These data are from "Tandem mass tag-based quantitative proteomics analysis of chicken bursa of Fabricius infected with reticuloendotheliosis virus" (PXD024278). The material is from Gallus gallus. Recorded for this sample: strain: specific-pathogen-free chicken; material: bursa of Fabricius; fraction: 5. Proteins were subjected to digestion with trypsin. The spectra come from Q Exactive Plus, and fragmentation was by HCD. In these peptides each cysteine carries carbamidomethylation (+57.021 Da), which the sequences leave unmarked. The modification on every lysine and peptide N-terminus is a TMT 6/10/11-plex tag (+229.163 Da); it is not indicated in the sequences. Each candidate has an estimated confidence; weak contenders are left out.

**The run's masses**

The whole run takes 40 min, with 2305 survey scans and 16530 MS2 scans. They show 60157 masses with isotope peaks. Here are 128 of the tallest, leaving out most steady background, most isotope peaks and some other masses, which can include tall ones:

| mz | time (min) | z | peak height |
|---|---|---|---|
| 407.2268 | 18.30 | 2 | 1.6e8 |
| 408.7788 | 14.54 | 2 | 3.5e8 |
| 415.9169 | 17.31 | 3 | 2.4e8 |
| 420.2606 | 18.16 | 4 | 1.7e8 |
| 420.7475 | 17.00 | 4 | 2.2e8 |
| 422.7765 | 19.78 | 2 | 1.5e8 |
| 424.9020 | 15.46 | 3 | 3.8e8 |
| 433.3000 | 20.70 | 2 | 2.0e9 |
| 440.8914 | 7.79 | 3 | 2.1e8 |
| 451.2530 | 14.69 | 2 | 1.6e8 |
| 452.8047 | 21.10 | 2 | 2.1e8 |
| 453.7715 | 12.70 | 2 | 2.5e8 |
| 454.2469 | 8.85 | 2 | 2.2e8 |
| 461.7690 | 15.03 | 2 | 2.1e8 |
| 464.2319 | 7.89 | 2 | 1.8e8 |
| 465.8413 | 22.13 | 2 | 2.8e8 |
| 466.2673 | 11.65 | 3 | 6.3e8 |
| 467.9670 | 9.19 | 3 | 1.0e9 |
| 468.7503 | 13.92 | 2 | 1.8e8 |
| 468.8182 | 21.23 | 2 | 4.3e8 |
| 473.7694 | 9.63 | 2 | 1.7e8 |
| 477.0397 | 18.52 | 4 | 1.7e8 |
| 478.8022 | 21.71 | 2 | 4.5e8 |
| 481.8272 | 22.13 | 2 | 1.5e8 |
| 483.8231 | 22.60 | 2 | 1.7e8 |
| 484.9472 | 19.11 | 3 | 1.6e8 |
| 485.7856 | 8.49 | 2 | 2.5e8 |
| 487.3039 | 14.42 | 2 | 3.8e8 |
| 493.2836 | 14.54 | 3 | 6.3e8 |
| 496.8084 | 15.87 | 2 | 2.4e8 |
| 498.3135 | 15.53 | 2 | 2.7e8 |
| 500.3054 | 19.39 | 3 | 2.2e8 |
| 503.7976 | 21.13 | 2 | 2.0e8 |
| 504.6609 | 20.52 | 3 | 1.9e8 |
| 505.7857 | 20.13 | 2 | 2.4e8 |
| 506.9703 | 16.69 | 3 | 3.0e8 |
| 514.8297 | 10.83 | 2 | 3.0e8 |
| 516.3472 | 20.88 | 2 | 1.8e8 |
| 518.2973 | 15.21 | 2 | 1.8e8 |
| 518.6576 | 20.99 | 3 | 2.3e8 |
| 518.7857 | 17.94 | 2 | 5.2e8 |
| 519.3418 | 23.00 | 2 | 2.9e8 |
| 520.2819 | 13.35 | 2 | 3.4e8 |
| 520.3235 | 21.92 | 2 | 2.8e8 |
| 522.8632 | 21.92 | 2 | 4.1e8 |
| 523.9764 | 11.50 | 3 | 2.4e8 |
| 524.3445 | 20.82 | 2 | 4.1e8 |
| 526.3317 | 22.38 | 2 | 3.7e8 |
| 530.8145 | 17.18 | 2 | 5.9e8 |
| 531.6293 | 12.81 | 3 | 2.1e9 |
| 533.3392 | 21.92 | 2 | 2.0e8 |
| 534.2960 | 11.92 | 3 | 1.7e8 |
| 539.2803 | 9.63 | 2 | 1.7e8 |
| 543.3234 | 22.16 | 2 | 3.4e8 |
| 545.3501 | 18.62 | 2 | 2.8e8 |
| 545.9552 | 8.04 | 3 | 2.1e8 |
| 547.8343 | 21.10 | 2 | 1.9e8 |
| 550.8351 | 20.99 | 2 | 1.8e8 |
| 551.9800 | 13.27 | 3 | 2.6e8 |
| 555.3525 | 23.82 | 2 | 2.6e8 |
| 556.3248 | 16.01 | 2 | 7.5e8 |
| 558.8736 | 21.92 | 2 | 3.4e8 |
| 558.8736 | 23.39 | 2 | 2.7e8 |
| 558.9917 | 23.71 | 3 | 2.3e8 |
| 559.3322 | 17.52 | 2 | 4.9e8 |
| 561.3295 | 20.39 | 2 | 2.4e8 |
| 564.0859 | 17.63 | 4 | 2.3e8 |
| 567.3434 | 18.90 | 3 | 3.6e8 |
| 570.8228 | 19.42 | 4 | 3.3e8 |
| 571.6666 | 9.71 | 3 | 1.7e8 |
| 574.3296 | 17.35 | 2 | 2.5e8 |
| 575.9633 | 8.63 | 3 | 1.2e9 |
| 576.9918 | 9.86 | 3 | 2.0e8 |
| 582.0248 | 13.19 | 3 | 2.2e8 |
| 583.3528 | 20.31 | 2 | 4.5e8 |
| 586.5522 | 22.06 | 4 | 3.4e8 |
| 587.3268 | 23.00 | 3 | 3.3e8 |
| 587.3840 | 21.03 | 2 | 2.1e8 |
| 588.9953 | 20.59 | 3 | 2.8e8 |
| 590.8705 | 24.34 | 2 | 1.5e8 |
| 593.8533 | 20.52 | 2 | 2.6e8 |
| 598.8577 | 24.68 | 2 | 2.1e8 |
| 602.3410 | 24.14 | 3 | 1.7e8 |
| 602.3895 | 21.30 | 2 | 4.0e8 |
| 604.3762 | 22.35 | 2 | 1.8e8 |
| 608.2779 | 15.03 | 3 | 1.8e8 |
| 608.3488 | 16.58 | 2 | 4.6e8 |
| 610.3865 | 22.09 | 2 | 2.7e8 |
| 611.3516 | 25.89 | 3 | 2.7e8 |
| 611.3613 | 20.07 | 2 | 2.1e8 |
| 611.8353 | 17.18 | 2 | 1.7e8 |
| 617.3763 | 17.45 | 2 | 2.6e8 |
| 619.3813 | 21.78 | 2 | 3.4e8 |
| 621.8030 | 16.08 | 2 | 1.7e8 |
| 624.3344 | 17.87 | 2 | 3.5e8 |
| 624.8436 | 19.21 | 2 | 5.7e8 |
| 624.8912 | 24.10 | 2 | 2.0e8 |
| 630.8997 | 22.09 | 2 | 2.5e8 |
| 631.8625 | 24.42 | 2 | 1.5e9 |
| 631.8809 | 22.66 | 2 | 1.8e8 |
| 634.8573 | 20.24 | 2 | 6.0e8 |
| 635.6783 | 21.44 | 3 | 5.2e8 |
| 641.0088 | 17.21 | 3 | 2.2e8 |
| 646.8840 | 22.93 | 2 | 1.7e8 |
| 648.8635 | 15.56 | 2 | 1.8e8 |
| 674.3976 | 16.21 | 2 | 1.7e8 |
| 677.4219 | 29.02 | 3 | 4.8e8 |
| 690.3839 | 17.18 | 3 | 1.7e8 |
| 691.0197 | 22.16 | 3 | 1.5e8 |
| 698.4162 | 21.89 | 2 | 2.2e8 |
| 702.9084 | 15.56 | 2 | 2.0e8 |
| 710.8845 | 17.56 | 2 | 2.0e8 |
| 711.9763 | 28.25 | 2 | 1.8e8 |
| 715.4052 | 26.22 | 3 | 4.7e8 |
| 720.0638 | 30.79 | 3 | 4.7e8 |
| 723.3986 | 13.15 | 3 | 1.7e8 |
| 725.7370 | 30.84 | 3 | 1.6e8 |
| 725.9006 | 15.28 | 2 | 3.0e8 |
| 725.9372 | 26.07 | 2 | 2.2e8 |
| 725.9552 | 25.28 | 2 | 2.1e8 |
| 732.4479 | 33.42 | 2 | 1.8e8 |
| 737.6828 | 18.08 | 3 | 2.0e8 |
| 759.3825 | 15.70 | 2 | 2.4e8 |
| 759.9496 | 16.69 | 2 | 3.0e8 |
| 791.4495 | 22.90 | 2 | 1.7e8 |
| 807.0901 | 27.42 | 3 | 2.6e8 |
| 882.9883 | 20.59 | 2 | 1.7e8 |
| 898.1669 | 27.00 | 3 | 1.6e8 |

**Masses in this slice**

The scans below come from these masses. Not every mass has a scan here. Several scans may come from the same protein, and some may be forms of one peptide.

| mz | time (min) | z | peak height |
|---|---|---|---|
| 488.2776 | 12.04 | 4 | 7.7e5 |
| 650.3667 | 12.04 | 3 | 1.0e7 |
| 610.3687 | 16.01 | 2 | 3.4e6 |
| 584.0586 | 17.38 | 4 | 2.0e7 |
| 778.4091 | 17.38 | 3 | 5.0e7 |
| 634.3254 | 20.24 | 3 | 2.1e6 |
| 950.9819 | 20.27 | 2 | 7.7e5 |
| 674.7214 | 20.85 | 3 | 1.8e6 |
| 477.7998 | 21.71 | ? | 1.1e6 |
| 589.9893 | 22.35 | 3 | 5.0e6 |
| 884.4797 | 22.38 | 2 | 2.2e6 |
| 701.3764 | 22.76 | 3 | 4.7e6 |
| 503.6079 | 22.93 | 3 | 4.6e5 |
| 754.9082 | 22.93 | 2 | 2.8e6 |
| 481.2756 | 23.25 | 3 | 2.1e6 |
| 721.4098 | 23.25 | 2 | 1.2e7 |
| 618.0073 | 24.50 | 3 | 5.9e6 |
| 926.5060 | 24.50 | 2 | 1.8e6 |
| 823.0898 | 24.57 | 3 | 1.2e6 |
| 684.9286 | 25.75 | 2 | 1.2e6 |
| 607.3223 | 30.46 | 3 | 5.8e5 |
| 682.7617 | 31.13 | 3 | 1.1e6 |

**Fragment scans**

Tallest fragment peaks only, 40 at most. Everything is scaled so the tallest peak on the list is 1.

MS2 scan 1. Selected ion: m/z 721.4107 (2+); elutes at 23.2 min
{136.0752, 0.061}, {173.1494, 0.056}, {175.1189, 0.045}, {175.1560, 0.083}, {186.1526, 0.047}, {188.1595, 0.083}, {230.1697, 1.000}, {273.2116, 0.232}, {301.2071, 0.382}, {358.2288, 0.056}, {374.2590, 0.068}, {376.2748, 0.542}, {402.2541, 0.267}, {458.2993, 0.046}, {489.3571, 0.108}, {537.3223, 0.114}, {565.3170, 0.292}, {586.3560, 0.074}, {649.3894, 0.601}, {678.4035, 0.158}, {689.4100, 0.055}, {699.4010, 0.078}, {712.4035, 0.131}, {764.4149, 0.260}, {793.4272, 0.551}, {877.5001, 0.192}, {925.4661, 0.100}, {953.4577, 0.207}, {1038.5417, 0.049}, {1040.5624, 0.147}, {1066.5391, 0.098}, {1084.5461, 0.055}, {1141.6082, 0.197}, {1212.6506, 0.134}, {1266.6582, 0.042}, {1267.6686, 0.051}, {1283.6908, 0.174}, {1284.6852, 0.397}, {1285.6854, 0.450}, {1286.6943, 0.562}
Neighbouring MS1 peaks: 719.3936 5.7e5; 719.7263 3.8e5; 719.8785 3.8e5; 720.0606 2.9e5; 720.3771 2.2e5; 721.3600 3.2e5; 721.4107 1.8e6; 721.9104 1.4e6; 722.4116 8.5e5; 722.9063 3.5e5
Peak identities: 376.2748: y1, 489.3571: y2, 649.3894: y3, 764.4149: y4, 877.5001: y5, 1040.5624: y6, 1141.6082: y7, 301.2071: b1, 402.2541: b2, 565.3170: b3, 678.4035: b4, 793.4272: b5, 953.4577: b6, 1066.5391: b7, 273.2116: a1, 374.2590: a2, 537.3223: a3, 925.4661: a6, 1038.5417: a7, 712.4035: precursor-H2O 2+, 136.0752: immonium Y, 230.1697: intact tag
Interpretation: ATYLDCIK
ID confidence: 0.99
Could also be: none in contention
Source protein: Ovotransferrin (P02789)

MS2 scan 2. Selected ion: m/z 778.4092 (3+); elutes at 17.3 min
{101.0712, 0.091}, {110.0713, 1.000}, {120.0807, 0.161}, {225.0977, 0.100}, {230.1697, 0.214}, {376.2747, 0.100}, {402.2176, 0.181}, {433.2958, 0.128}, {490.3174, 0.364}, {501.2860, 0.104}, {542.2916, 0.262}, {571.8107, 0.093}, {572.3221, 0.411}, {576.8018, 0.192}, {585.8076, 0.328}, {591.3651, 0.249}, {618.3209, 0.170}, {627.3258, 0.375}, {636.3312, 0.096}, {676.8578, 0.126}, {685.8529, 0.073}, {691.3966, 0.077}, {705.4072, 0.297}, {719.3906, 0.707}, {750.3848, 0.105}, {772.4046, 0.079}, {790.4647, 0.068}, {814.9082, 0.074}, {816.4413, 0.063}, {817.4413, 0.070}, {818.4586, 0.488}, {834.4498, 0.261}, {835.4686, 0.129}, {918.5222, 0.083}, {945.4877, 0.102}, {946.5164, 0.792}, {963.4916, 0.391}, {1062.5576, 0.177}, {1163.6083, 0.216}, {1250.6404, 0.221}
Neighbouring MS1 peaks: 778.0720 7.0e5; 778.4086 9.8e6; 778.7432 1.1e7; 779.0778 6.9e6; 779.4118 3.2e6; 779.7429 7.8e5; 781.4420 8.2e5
Peak identities: 376.2747: y1, 433.2958: y2, 490.3174: y3, 591.3651: y4, 705.4072: y5, 834.4498: y6, 963.4916: y7, 1062.5576: y8, 1163.6083: y9, 1250.6404: y10, 402.2176: b2, 501.2860: b3, 572.3221: b4, 719.3906: b5, 818.4586: b6, 946.5164: b7, 542.2916: b8 2+, 585.8076: b9 2+, 636.3312: b10 2+, 750.3848: b12 2+, 814.9082: b13 2+, 816.4413: y6-H2O, 945.4877: y7-H2O, 576.8018: b9-H2O 2+, 627.3258: b10-H2O 2+, 676.8578: b11-H2O 2+, 691.3966: a5, 790.4647: a6, 918.5222: a7, 772.4046: precursor-H2O 3+, 225.0977: int HS, 101.0712: immonium Q, 110.0713: immonium H, 120.0807: immonium F, 230.1697: intact tag
Interpretation: GDVAFVQHSTVEENTGGK
ID confidence: 0.99
Could also be: none in contention
Source protein: a variant or close relative of Ovotransferrin (P02789)

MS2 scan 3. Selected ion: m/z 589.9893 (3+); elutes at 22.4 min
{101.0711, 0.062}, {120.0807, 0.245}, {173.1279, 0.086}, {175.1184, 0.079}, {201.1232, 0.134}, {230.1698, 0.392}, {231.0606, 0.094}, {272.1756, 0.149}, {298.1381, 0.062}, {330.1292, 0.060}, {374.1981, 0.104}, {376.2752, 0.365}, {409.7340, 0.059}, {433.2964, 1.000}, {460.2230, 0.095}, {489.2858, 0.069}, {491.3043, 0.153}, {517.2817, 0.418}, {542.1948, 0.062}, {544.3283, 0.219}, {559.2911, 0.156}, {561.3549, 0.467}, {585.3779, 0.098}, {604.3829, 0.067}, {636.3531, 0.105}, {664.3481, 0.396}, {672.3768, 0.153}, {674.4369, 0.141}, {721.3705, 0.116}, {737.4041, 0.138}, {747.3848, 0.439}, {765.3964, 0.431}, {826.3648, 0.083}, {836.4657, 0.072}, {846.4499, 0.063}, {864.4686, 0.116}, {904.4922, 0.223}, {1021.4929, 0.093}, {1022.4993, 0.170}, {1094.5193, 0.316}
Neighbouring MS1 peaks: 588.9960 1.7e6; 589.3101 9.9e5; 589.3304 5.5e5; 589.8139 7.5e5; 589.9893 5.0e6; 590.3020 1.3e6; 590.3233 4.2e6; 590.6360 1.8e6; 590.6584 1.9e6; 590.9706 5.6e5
Peak identities: 376.2752: y1, 433.2964: y2, 561.3549: y3, 674.4369: y4, 904.4922: y6, 517.2817: b3, 664.3481: b4, 765.3964: b5, 864.4686: b6, 1094.5193: b8, 544.3283: y3-NH3, 747.3848: b5-H2O, 846.4499: b6-H2O, 489.2858: a3, 636.3531: a4, 737.4041: a5, 836.4657: a6, 173.1279: int TV-CO, 201.1232: int TV, 231.0606: int N(+0.98)D, 330.1292: int VN(+0.98)D, 101.0711: immonium Q, 120.0807: immonium F, 230.1698: intact tag
Interpretation: GTEFTVN(+0.98)DLQGK
ID confidence: 0.90
Could also be: none in contention
Source protein: Ovotransferrin (P02789)

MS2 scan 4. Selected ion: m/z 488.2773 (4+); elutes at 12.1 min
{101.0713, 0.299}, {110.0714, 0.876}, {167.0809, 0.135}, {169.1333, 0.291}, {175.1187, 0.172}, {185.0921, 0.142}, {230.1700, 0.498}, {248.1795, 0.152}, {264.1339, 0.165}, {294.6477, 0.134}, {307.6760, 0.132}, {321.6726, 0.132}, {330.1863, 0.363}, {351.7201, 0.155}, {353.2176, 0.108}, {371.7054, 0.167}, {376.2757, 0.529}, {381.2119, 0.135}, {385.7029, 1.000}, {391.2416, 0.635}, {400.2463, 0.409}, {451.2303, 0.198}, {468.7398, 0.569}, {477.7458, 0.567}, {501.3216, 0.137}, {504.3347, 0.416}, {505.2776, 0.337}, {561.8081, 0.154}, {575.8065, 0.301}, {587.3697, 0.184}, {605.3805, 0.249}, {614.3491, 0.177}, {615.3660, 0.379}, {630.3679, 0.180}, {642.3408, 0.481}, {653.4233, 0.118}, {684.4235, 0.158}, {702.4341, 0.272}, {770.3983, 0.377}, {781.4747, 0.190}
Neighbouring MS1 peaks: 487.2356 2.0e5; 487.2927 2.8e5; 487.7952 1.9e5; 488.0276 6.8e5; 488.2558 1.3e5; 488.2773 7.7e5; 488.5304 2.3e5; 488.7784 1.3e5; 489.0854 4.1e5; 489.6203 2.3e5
Peak identities: 376.2757: y1, 504.3347: y2, 605.3805: y3, 702.4341: y4, 351.7201: y4 2+, 400.2463: y5 2+, 505.2776: b3, 642.3408: b4, 321.6726: b4 2+, 770.3983: b5, 385.7029: b5 2+, 477.7458: b7 2+, 575.8065: b9 2+, 587.3697: y3-H2O, 684.4235: y4-H2O, 781.4747: y5-H2O, 391.2416: y5-H2O 2+, 468.7398: b7-H2O 2+, 614.3491: a4, 167.0809: int PS-H2O, 185.0921: int PS, 381.2119: int PSPV, 101.0713: immonium Q, 110.0714: immonium H, 230.1700: intact tag
Interpretation: STSHQPSPVPPTQK via the M+1 peak
ID confidence: 0.99
Could also be: none in contention
Source protein: Elongation factor 1-delta (EEF1D, A0A8V0Y744)

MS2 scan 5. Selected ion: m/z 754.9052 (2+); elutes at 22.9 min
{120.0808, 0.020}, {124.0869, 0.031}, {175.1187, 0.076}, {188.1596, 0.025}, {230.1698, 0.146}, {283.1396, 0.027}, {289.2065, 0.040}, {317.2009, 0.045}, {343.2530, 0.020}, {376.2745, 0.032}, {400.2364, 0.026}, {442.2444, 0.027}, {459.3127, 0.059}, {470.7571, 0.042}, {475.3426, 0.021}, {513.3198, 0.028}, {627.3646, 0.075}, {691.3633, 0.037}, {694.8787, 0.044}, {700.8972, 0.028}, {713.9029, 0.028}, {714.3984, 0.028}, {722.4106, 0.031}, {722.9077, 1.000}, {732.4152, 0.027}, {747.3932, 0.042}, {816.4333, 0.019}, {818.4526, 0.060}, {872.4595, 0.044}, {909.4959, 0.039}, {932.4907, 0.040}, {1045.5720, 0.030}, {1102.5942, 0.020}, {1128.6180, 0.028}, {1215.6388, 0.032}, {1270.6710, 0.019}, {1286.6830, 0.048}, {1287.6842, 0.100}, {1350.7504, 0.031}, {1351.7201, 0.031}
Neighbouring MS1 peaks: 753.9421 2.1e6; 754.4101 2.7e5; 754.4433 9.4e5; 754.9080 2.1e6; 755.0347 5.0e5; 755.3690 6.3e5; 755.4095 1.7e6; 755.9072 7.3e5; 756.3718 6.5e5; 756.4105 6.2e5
Peak identities: 175.1187: y1, 818.4526: y7, 932.4907: y8, 1045.5720: y9, 317.2009: b1, 691.3633: b4, 1128.6180: y10-CH4SO, 400.2364: b2-CH4SO, 513.3198: b3-CH4SO, 627.3646: b4-CH4SO, 909.4959: b7-CH4SO, 289.2065: a1, 722.9077: precursor-CH4SO 2+, 120.0808: immonium F, 230.1698: intact tag
Interpretation: SM(+15.99)INPANITFR
ID confidence: 0.90
Could also be: none in contention
Source protein: Acyl-protein thioesterase 1 (LYPLA1, A0A1D5P263)

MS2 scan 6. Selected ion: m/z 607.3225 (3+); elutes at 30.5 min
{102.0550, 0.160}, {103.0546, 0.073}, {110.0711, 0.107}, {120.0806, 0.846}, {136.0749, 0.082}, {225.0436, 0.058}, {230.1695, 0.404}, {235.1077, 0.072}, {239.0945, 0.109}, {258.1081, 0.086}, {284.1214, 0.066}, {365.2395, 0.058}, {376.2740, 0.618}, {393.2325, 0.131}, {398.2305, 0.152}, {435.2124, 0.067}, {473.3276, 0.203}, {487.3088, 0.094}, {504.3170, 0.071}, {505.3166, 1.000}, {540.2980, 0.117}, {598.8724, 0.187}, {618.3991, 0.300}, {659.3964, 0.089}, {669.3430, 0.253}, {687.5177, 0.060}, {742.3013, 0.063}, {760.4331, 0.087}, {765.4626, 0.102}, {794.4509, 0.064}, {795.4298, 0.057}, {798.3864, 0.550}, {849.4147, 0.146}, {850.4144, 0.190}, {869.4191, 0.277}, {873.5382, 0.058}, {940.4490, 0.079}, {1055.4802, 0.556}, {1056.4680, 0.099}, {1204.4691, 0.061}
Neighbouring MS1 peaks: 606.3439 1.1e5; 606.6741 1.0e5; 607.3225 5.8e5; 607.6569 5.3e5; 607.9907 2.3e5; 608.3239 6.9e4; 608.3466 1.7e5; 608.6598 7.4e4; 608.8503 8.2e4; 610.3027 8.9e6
Peak identities: 376.2740: y1, 505.3166: y2, 618.3991: y3, 765.4626: y4, 393.2325: b1, 540.2980: b2, 669.3430: b3, 798.3864: b4, 869.4191: b5, 940.4490: b6, 1055.4802: b7, 487.3088: y2-H2O, 365.2395: a1, 258.1081: int AAD, 102.0550: immonium E, 120.0806: immonium F, 136.0749: immonium Y, 230.1695: intact tag
Interpretation: YFEEAADFIEK
ID confidence: 0.99
Could also be: none in contention
Source protein: Dual specificity protein phosphatase (DUSP3, A0A1D5PI23)

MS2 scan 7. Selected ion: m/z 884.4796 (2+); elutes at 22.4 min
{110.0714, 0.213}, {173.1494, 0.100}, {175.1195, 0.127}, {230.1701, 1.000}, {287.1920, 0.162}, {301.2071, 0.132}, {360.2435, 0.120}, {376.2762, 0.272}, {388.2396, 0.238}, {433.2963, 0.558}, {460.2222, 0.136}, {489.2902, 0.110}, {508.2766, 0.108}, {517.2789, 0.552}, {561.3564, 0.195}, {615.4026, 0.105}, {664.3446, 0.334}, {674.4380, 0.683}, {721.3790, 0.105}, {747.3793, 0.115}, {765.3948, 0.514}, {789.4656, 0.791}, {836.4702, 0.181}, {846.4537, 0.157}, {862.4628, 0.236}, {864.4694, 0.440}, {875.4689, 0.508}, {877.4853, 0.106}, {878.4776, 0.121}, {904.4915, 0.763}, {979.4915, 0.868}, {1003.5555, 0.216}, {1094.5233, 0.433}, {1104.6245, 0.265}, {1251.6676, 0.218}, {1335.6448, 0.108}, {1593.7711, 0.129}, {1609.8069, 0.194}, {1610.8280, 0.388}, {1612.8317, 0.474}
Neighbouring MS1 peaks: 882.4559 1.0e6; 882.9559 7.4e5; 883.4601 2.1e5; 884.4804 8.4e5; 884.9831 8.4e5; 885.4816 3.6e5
Same neutral mass as scan 3, in a different charge state and at about the same time. Recurring here: that scan's b5, b6, b8, y1, y2, y3, y4 and y6.
Peak identities: 376.2762: y1, 433.2963: y2, 561.3564: y3, 674.4380: y4, 789.4656: y5, 904.4915: y6, 1003.5555: y7, 1104.6245: y8, 1251.6676: y9, 287.1920: b1, 388.2396: b2, 517.2789: b3, 664.3446: b4, 765.3948: b5, 864.4694: b6, 979.4915: b7, 1094.5233: b8, 1335.6448: b10, 747.3793: b5-H2O, 846.4537: b6-H2O, 360.2435: a2, 489.2902: a3, 836.4702: a6, 875.4689: precursor-H2O 2+, 230.1701: intact tag
Interpretation: GTEFTVN(+0.98)DLQGK
ID confidence: 0.99
Could also be: none in contention
Source protein: Ovotransferrin (P02789)

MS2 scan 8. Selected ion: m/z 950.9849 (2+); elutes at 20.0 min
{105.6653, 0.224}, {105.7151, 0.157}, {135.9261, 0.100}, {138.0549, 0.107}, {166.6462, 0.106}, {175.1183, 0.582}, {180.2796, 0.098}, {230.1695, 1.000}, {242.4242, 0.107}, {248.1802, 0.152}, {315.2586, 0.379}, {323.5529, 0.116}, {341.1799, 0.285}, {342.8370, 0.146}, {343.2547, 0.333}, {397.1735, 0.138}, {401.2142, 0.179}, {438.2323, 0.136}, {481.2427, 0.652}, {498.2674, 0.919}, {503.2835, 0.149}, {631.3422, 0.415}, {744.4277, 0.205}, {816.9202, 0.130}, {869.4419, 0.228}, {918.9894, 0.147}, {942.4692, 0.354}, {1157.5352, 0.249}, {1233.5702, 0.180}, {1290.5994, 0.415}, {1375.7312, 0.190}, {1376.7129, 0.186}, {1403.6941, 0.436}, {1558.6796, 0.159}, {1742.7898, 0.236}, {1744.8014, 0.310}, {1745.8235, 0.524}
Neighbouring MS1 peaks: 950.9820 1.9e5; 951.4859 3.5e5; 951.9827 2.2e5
Peak identities: 175.1183: y1, 401.2142: y3, 498.2674: y4, 869.4419: y9, 1157.5352: y11, 343.2547: b1, 503.2835: b2, 631.3422: b3, 744.4277: b4, 1233.5702: b9, 1290.5994: b10, 1403.6941: b11, 481.2427: y4-NH3, 315.2586: a1, 942.4692: precursor-NH3 2+, 230.1695: intact tag
Interpretation: LCQLCQGSGGIPPER
ID confidence: 0.99
Could also be: none in contention
Source protein: a variant or close relative of Ovotransferrin (P02789)

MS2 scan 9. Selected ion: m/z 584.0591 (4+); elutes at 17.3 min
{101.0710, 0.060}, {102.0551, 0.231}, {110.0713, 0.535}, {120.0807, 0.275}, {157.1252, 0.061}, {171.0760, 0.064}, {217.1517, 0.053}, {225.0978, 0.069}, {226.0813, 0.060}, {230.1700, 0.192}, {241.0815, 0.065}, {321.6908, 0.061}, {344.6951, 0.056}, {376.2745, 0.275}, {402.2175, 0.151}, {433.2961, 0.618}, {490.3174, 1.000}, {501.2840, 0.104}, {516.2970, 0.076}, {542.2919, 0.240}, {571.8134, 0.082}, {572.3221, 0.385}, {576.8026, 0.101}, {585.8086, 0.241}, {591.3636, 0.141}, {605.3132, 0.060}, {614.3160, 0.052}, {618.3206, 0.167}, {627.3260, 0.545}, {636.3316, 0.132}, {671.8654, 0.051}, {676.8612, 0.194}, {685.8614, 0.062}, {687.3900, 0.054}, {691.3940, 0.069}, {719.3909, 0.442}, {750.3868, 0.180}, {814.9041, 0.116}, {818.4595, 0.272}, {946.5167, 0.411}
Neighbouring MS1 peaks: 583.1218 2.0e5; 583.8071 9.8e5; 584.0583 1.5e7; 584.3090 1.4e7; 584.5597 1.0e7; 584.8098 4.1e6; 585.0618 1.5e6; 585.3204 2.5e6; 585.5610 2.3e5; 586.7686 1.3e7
The same neutral mass as scan 2, in a different charge state and at about the same time. Recurring here: that scan's b9 2+, b10 2+, b12 2+, b13 2+, y1, y2, y3 and y4.
Peak identities: 376.2745: y1, 433.2961: y2, 217.1517: y2 2+, 490.3174: y3, 591.3636: y4, 402.2175: b2, 501.2840: b3, 572.3221: b4, 719.3909: b5, 818.4595: b6, 946.5167: b7, 542.2919: b8 2+, 585.8086: b9 2+, 636.3316: b10 2+, 685.8614: b11 2+, 750.3868: b12 2+, 814.9041: b13 2+, 687.3900: y5-H2O, 344.6951: y5-NH3 2+, 576.8026: b9-H2O 2+, 627.3260: b10-H2O 2+, 676.8612: b11-H2O 2+, 691.3940: a5, 225.0978: int HS, 101.0710: immonium Q, 102.0551: immonium E, 110.0713: immonium H, 120.0807: immonium F, 230.1700: intact tag
Interpretation: GDVAFVQHSTVEENTGGK
ID confidence: 0.99
Could also be: none in contention
Source protein: a variant or close relative of Ovotransferrin (P02789)

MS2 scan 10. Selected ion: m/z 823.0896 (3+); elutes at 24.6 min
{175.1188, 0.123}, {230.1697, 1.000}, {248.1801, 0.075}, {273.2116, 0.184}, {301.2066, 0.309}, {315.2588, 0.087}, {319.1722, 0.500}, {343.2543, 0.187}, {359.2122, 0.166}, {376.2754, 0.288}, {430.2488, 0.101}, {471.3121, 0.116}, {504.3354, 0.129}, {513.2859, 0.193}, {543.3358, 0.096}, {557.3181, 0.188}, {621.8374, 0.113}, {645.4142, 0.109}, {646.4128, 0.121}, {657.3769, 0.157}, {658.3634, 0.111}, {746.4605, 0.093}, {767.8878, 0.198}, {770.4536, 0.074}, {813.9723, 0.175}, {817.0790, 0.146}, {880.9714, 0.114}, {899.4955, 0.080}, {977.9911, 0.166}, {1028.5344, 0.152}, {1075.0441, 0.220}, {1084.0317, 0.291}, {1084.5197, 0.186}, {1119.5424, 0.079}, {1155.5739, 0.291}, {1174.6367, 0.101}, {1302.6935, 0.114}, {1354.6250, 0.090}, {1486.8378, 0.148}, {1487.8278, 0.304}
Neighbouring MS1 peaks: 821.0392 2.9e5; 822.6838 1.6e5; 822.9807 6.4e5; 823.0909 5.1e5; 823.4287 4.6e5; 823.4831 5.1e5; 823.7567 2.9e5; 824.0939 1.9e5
Peak identities: 175.1188: y1, 319.1722: y3, 1354.6250: y11, 977.9911: y14 2+, 1084.0317: y16 2+, 301.2066: b1, 513.2859: b3, 557.3181: b6 2+, 621.8374: b7 2+, 767.8878: b9 2+, 880.9714: b11 2+, 1075.0441: b14 2+, 273.2116: a1, 817.0790: precursor-H2O 3+, 230.1697: intact tag
Interpretation: APDQKDEYELLCLDGSR
ID confidence: 0.99
Could also be: none in contention
Source protein: Ovotransferrin (P02789)

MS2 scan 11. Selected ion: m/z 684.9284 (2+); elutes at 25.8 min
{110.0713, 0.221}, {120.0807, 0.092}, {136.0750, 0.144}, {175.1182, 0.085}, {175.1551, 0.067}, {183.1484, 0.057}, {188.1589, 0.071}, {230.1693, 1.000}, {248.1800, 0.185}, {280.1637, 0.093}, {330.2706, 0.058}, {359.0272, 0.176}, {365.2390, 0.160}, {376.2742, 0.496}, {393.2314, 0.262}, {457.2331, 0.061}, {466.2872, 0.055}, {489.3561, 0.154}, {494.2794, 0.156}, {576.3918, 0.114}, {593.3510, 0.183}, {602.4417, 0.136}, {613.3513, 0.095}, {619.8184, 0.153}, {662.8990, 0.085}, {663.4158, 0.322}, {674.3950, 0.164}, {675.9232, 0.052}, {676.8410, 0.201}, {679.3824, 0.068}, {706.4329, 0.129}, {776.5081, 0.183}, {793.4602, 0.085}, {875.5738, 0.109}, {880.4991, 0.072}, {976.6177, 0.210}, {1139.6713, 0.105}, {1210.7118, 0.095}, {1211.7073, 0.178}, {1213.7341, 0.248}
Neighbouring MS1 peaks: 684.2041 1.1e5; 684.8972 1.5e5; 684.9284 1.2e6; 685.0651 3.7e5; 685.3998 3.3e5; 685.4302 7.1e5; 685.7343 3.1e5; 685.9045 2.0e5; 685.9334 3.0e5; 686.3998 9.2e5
Peak identities: 376.2742: y1, 489.3561: y2, 576.3918: y3, 663.4158: y4, 776.5081: y5, 875.5738: y6, 976.6177: y7, 393.2314: b1, 494.2794: b2, 593.3510: b3, 706.4329: b4, 793.4602: b5, 880.4991: b6, 365.2390: a1, 466.2872: a2, 675.9232: precursor-H2O 2+, 136.0750: immonium Y, 230.1693: intact tag
Interpretation: YTVISSLK
ID confidence: 0.99
Could also be: none in contention
Source protein: Ovotransferrin (P02789)

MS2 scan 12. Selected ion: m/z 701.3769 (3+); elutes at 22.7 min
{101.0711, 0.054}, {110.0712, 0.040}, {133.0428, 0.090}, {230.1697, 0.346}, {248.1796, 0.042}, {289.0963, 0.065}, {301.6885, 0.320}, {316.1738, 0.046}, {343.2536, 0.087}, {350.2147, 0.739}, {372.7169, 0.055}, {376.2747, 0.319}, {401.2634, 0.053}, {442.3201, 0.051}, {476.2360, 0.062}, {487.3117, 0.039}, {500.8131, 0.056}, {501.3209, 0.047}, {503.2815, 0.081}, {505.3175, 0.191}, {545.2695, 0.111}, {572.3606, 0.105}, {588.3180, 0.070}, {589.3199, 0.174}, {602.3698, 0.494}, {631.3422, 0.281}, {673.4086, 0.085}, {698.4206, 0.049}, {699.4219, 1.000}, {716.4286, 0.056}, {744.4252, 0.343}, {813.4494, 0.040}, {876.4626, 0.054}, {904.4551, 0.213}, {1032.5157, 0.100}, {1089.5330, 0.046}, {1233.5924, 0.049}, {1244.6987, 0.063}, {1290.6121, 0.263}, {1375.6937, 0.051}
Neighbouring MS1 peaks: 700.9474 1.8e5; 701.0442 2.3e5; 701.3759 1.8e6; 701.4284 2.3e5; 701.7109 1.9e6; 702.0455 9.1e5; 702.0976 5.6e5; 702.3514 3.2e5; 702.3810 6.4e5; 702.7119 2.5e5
Peak identities: 376.2747: y1, 505.3175: y2, 602.3698: y3, 301.6885: y3 2+, 699.4219: y4, 350.2147: y4 2+, 343.2536: b1, 503.2815: b2, 631.3422: b3, 744.4252: b4, 904.4551: b5, 1032.5157: b6, 1089.5330: b7, 1233.5924: b9, 1290.6121: b10, 487.3117: y2-H2O, 716.4286: a4, 876.4626: a5, 289.0963: int CQ, 101.0711: immonium Q, 133.0428: immonium C(cam), 230.1697: intact tag
Interpretation: LCQLCQGSGGIPPEK
ID confidence: 0.99
Could also be: none in contention
Source protein: Ovotransferrin (P02789)

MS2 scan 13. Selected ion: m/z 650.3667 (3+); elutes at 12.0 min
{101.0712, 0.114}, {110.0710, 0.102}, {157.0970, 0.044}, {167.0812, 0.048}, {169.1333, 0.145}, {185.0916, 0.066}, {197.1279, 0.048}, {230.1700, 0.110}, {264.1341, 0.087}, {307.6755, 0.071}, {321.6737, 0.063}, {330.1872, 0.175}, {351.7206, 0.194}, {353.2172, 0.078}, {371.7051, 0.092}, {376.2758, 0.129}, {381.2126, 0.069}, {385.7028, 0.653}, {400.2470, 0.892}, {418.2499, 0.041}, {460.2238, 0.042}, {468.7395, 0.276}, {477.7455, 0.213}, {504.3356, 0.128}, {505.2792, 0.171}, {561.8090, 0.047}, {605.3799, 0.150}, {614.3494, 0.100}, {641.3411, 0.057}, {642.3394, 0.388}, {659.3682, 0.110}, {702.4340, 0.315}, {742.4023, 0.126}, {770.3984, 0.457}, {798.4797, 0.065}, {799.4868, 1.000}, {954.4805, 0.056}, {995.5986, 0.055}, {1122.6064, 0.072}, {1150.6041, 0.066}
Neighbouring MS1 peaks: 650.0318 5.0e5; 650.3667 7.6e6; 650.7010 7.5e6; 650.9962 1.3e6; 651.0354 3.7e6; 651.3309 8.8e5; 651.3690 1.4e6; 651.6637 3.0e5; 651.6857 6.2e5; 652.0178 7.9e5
Peak identities: 376.2758: y1, 504.3356: y2, 605.3799: y3, 702.4340: y4, 351.7206: y4 2+, 799.4868: y5, 400.2470: y5 2+, 995.5986: y7, 418.2499: b2, 505.2792: b3, 642.3394: b4, 321.6737: b4 2+, 770.3984: b5, 385.7028: b5 2+, 954.4805: b7, 477.7455: b7 2+, 1150.6041: b9, 468.7395: b7-H2O 2+, 614.3494: a4, 742.4023: a5, 1122.6064: a9, 157.0970: int PS-CO, 167.0812: int PS-H2O, 169.1333: int PV-CO, 185.0916: int PS, 197.1279: int PV, 381.2126: int PSPV, 101.0712: immonium Q, 110.0710: immonium H, 230.1700: intact tag
Interpretation: STSHQPSPVPPTQK
ID confidence: 0.99
Could also be: none in contention
Source protein: Elongation factor 1-delta (EEF1D, A0A8V0Y744)

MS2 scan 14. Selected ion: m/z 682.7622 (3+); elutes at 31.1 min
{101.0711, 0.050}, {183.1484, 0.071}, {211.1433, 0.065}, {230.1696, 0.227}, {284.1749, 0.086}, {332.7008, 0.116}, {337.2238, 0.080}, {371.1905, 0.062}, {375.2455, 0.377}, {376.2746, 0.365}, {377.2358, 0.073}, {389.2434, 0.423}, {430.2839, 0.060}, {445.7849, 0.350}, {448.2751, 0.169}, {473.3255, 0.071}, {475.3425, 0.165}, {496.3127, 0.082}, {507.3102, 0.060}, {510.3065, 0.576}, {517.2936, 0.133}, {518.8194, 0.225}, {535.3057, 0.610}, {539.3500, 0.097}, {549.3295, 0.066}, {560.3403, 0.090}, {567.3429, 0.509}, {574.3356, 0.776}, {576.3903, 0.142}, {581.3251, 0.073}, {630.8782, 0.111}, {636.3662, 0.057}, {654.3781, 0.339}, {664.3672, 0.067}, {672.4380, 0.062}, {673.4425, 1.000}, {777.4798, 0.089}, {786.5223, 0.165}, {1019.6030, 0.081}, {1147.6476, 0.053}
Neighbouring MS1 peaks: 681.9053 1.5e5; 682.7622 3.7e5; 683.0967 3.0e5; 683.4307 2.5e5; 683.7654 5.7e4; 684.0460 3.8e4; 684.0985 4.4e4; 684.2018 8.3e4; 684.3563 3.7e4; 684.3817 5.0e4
Peak identities: 376.2746: y1, 475.3425: y2, 576.3903: y3, 673.4425: y4, 337.2238: y4 2+, 786.5223: y5, 430.2839: b2, 567.3429: b3, 284.1749: b3 2+, 332.7008: b4 2+, 777.4798: b5, 389.2434: b5 2+, 445.7849: b6 2+, 1019.6030: b7, 510.3065: b7 2+, 574.3356: b8 2+, 630.8782: b9 2+, 549.3295: b3-H2O, 539.3500: a3, 183.1484: int PL-CO, 211.1433: int PL, 371.1905: int LEQ, 581.3251: int PLLEQ, 101.0711: immonium Q, 230.1696: intact tag
Interpretation: LSHPLLEQLLPTVK
ID confidence: 0.99
Could also be: none in contention
Source protein: Non-SMC condensin II complex subunit G2 (NCAPG2, A0A8V0ZVW2)

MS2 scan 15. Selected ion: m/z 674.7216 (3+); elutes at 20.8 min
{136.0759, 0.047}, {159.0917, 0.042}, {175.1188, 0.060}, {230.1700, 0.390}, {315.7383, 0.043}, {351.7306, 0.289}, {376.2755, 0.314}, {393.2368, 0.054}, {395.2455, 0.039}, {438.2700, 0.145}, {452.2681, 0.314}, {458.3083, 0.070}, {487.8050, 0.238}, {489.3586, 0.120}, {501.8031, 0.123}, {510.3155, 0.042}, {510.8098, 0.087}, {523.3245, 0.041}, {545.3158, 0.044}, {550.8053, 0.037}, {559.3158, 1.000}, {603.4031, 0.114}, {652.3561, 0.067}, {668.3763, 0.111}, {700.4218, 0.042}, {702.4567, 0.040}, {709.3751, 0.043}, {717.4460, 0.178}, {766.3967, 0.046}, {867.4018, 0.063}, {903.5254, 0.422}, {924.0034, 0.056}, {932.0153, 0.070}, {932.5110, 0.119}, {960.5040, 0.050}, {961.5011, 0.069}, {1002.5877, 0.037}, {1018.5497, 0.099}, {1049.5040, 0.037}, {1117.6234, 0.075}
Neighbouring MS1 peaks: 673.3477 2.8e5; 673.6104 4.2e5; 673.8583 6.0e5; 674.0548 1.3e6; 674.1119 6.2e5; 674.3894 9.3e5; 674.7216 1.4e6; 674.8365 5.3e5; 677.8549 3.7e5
Peak identities: 376.2755: y1, 489.3586: y2, 603.4031: y3, 717.4460: y4, 1018.5497: y6, 702.4567: b2, 351.7306: b2 2+, 395.2455: b3 2+, 903.5254: b4, 452.2681: b4 2+, 1002.5877: b5, 501.8031: b5 2+, 1117.6234: b6, 559.3158: b6 2+, 652.3561: b7 2+, 709.3751: b8 2+, 766.3967: b9 2+, 700.4218: y4-NH3, 550.8053: b6-NH3 2+, 668.3763: precursor-NH3 3+, 159.0917: immonium W, 230.1700: intact tag
Interpretation: KDSNVN(+0.98)WNNLK via the M+2 peak
ID confidence: 0.85
Could also be: none in contention
Source protein: Ovotransferrin (P02789)

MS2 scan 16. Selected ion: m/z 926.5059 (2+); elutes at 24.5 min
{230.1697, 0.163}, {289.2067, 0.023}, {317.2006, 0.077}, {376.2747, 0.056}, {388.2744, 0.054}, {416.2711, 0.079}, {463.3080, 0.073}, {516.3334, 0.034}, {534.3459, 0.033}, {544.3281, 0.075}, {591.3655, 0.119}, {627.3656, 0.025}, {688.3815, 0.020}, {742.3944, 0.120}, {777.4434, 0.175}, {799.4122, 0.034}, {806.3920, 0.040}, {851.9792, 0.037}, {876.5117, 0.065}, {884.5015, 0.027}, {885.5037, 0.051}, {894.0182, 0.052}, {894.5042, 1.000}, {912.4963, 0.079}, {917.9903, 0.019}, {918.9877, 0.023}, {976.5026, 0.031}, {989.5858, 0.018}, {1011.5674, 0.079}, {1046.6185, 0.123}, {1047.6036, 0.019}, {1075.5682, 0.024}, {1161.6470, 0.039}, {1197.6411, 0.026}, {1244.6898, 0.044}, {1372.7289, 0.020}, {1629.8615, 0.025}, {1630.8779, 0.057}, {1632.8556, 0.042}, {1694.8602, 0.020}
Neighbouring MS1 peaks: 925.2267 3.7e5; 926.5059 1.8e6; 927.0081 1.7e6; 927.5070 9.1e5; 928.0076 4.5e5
Peak identities: 376.2747: y1, 463.3080: y2, 534.3459: y3, 591.3655: y4, 777.4434: y5, 876.5117: y6, 989.5858: y7, 1046.6185: y8, 1161.6470: y9, 317.2006: b1, 416.2711: b2, 544.3281: b3, 806.3920: b5, 976.5026: b7, 1075.5682: b8, 1244.6898: y10-CH4SO, 627.3656: b4-CH4SO, 742.3944: b5-CH4SO, 799.4122: b6-CH4SO, 912.4963: b7-CH4SO, 1011.5674: b8-CH4SO, 1197.6411: b9-CH4SO, 289.2067: a1, 388.2744: a2, 516.3334: a3, 894.5042: precursor-CH4SO 2+, 917.9903: precursor-NH3 2+, 230.1697: intact tag
Interpretation: SVQM(+15.99)DGLVWGASK
ID confidence: 0.99
Could also be: none in contention
Source protein: Elongation factor 1-delta (EEF1D, A0A8V0Y744)

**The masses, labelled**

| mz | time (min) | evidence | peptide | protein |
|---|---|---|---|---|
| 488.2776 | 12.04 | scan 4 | STSHQPSPVPPTQK via the M+1 peak | EEF1D |
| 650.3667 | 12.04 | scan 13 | STSHQPSPVPPTQK | EEF1D |
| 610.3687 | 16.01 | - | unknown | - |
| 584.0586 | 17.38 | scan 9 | GDVAFVQHSTVEENTGGK | a variant or close relative of Ovotransferrin (P02789) |
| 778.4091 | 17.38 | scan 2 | GDVAFVQHSTVEENTGGK | a variant or close relative of Ovotransferrin (P02789) |
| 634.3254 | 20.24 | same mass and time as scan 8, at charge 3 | LCQLCQGSGGIPPER | a variant or close relative of Ovotransferrin (P02789) |
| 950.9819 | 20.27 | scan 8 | LCQLCQGSGGIPPER | a variant or close relative of Ovotransferrin (P02789) |
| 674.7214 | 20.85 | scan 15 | KDSNVN(+0.98)WNNLK via the M+2 peak | Ovotransferrin (P02789) |
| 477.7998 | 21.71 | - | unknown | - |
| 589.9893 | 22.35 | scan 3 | GTEFTVN(+0.98)DLQGK | Ovotransferrin (P02789) |
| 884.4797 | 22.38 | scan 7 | GTEFTVN(+0.98)DLQGK | Ovotransferrin (P02789) |
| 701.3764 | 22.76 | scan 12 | LCQLCQGSGGIPPEK | Ovotransferrin (P02789) |
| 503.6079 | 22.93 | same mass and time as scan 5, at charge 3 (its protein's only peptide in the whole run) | SM(+15.99)INPANITFR | LYPLA1 (rests on one peptide) |
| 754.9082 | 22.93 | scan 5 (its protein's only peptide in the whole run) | SM(+15.99)INPANITFR | LYPLA1 (rests on one peptide) |
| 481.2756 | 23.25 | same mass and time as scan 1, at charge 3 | ATYLDCIK | Ovotransferrin (P02789) |
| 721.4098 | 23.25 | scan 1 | ATYLDCIK | Ovotransferrin (P02789) |
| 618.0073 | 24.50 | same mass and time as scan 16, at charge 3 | SVQM(+15.99)DGLVWGASK | EEF1D |
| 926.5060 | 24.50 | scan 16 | SVQM(+15.99)DGLVWGASK | EEF1D |
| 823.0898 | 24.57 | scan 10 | APDQKDEYELLCLDGSR | Ovotransferrin (P02789) |
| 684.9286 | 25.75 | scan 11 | YTVISSLK | Ovotransferrin (P02789) |
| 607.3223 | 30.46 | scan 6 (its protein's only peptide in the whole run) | YFEEAADFIEK | DUSP3 (rests on one peptide) |
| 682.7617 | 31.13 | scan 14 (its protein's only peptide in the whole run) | LSHPLLEQLLPTVK | NCAPG2 (rests on one peptide) |

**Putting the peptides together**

- Scans 1, 2, 3, 7, 8, 9, 10, 11, 12 and 15: 8 peptides of Ovotransferrin (P02789) or of its close relatives.
- Scans 4, 13 and 16: 2 peptides of Elongation factor 1-delta (EEF1D, A0A8V0Y744). These scans cover residues 573-586 and 685-697 of its 746 residues.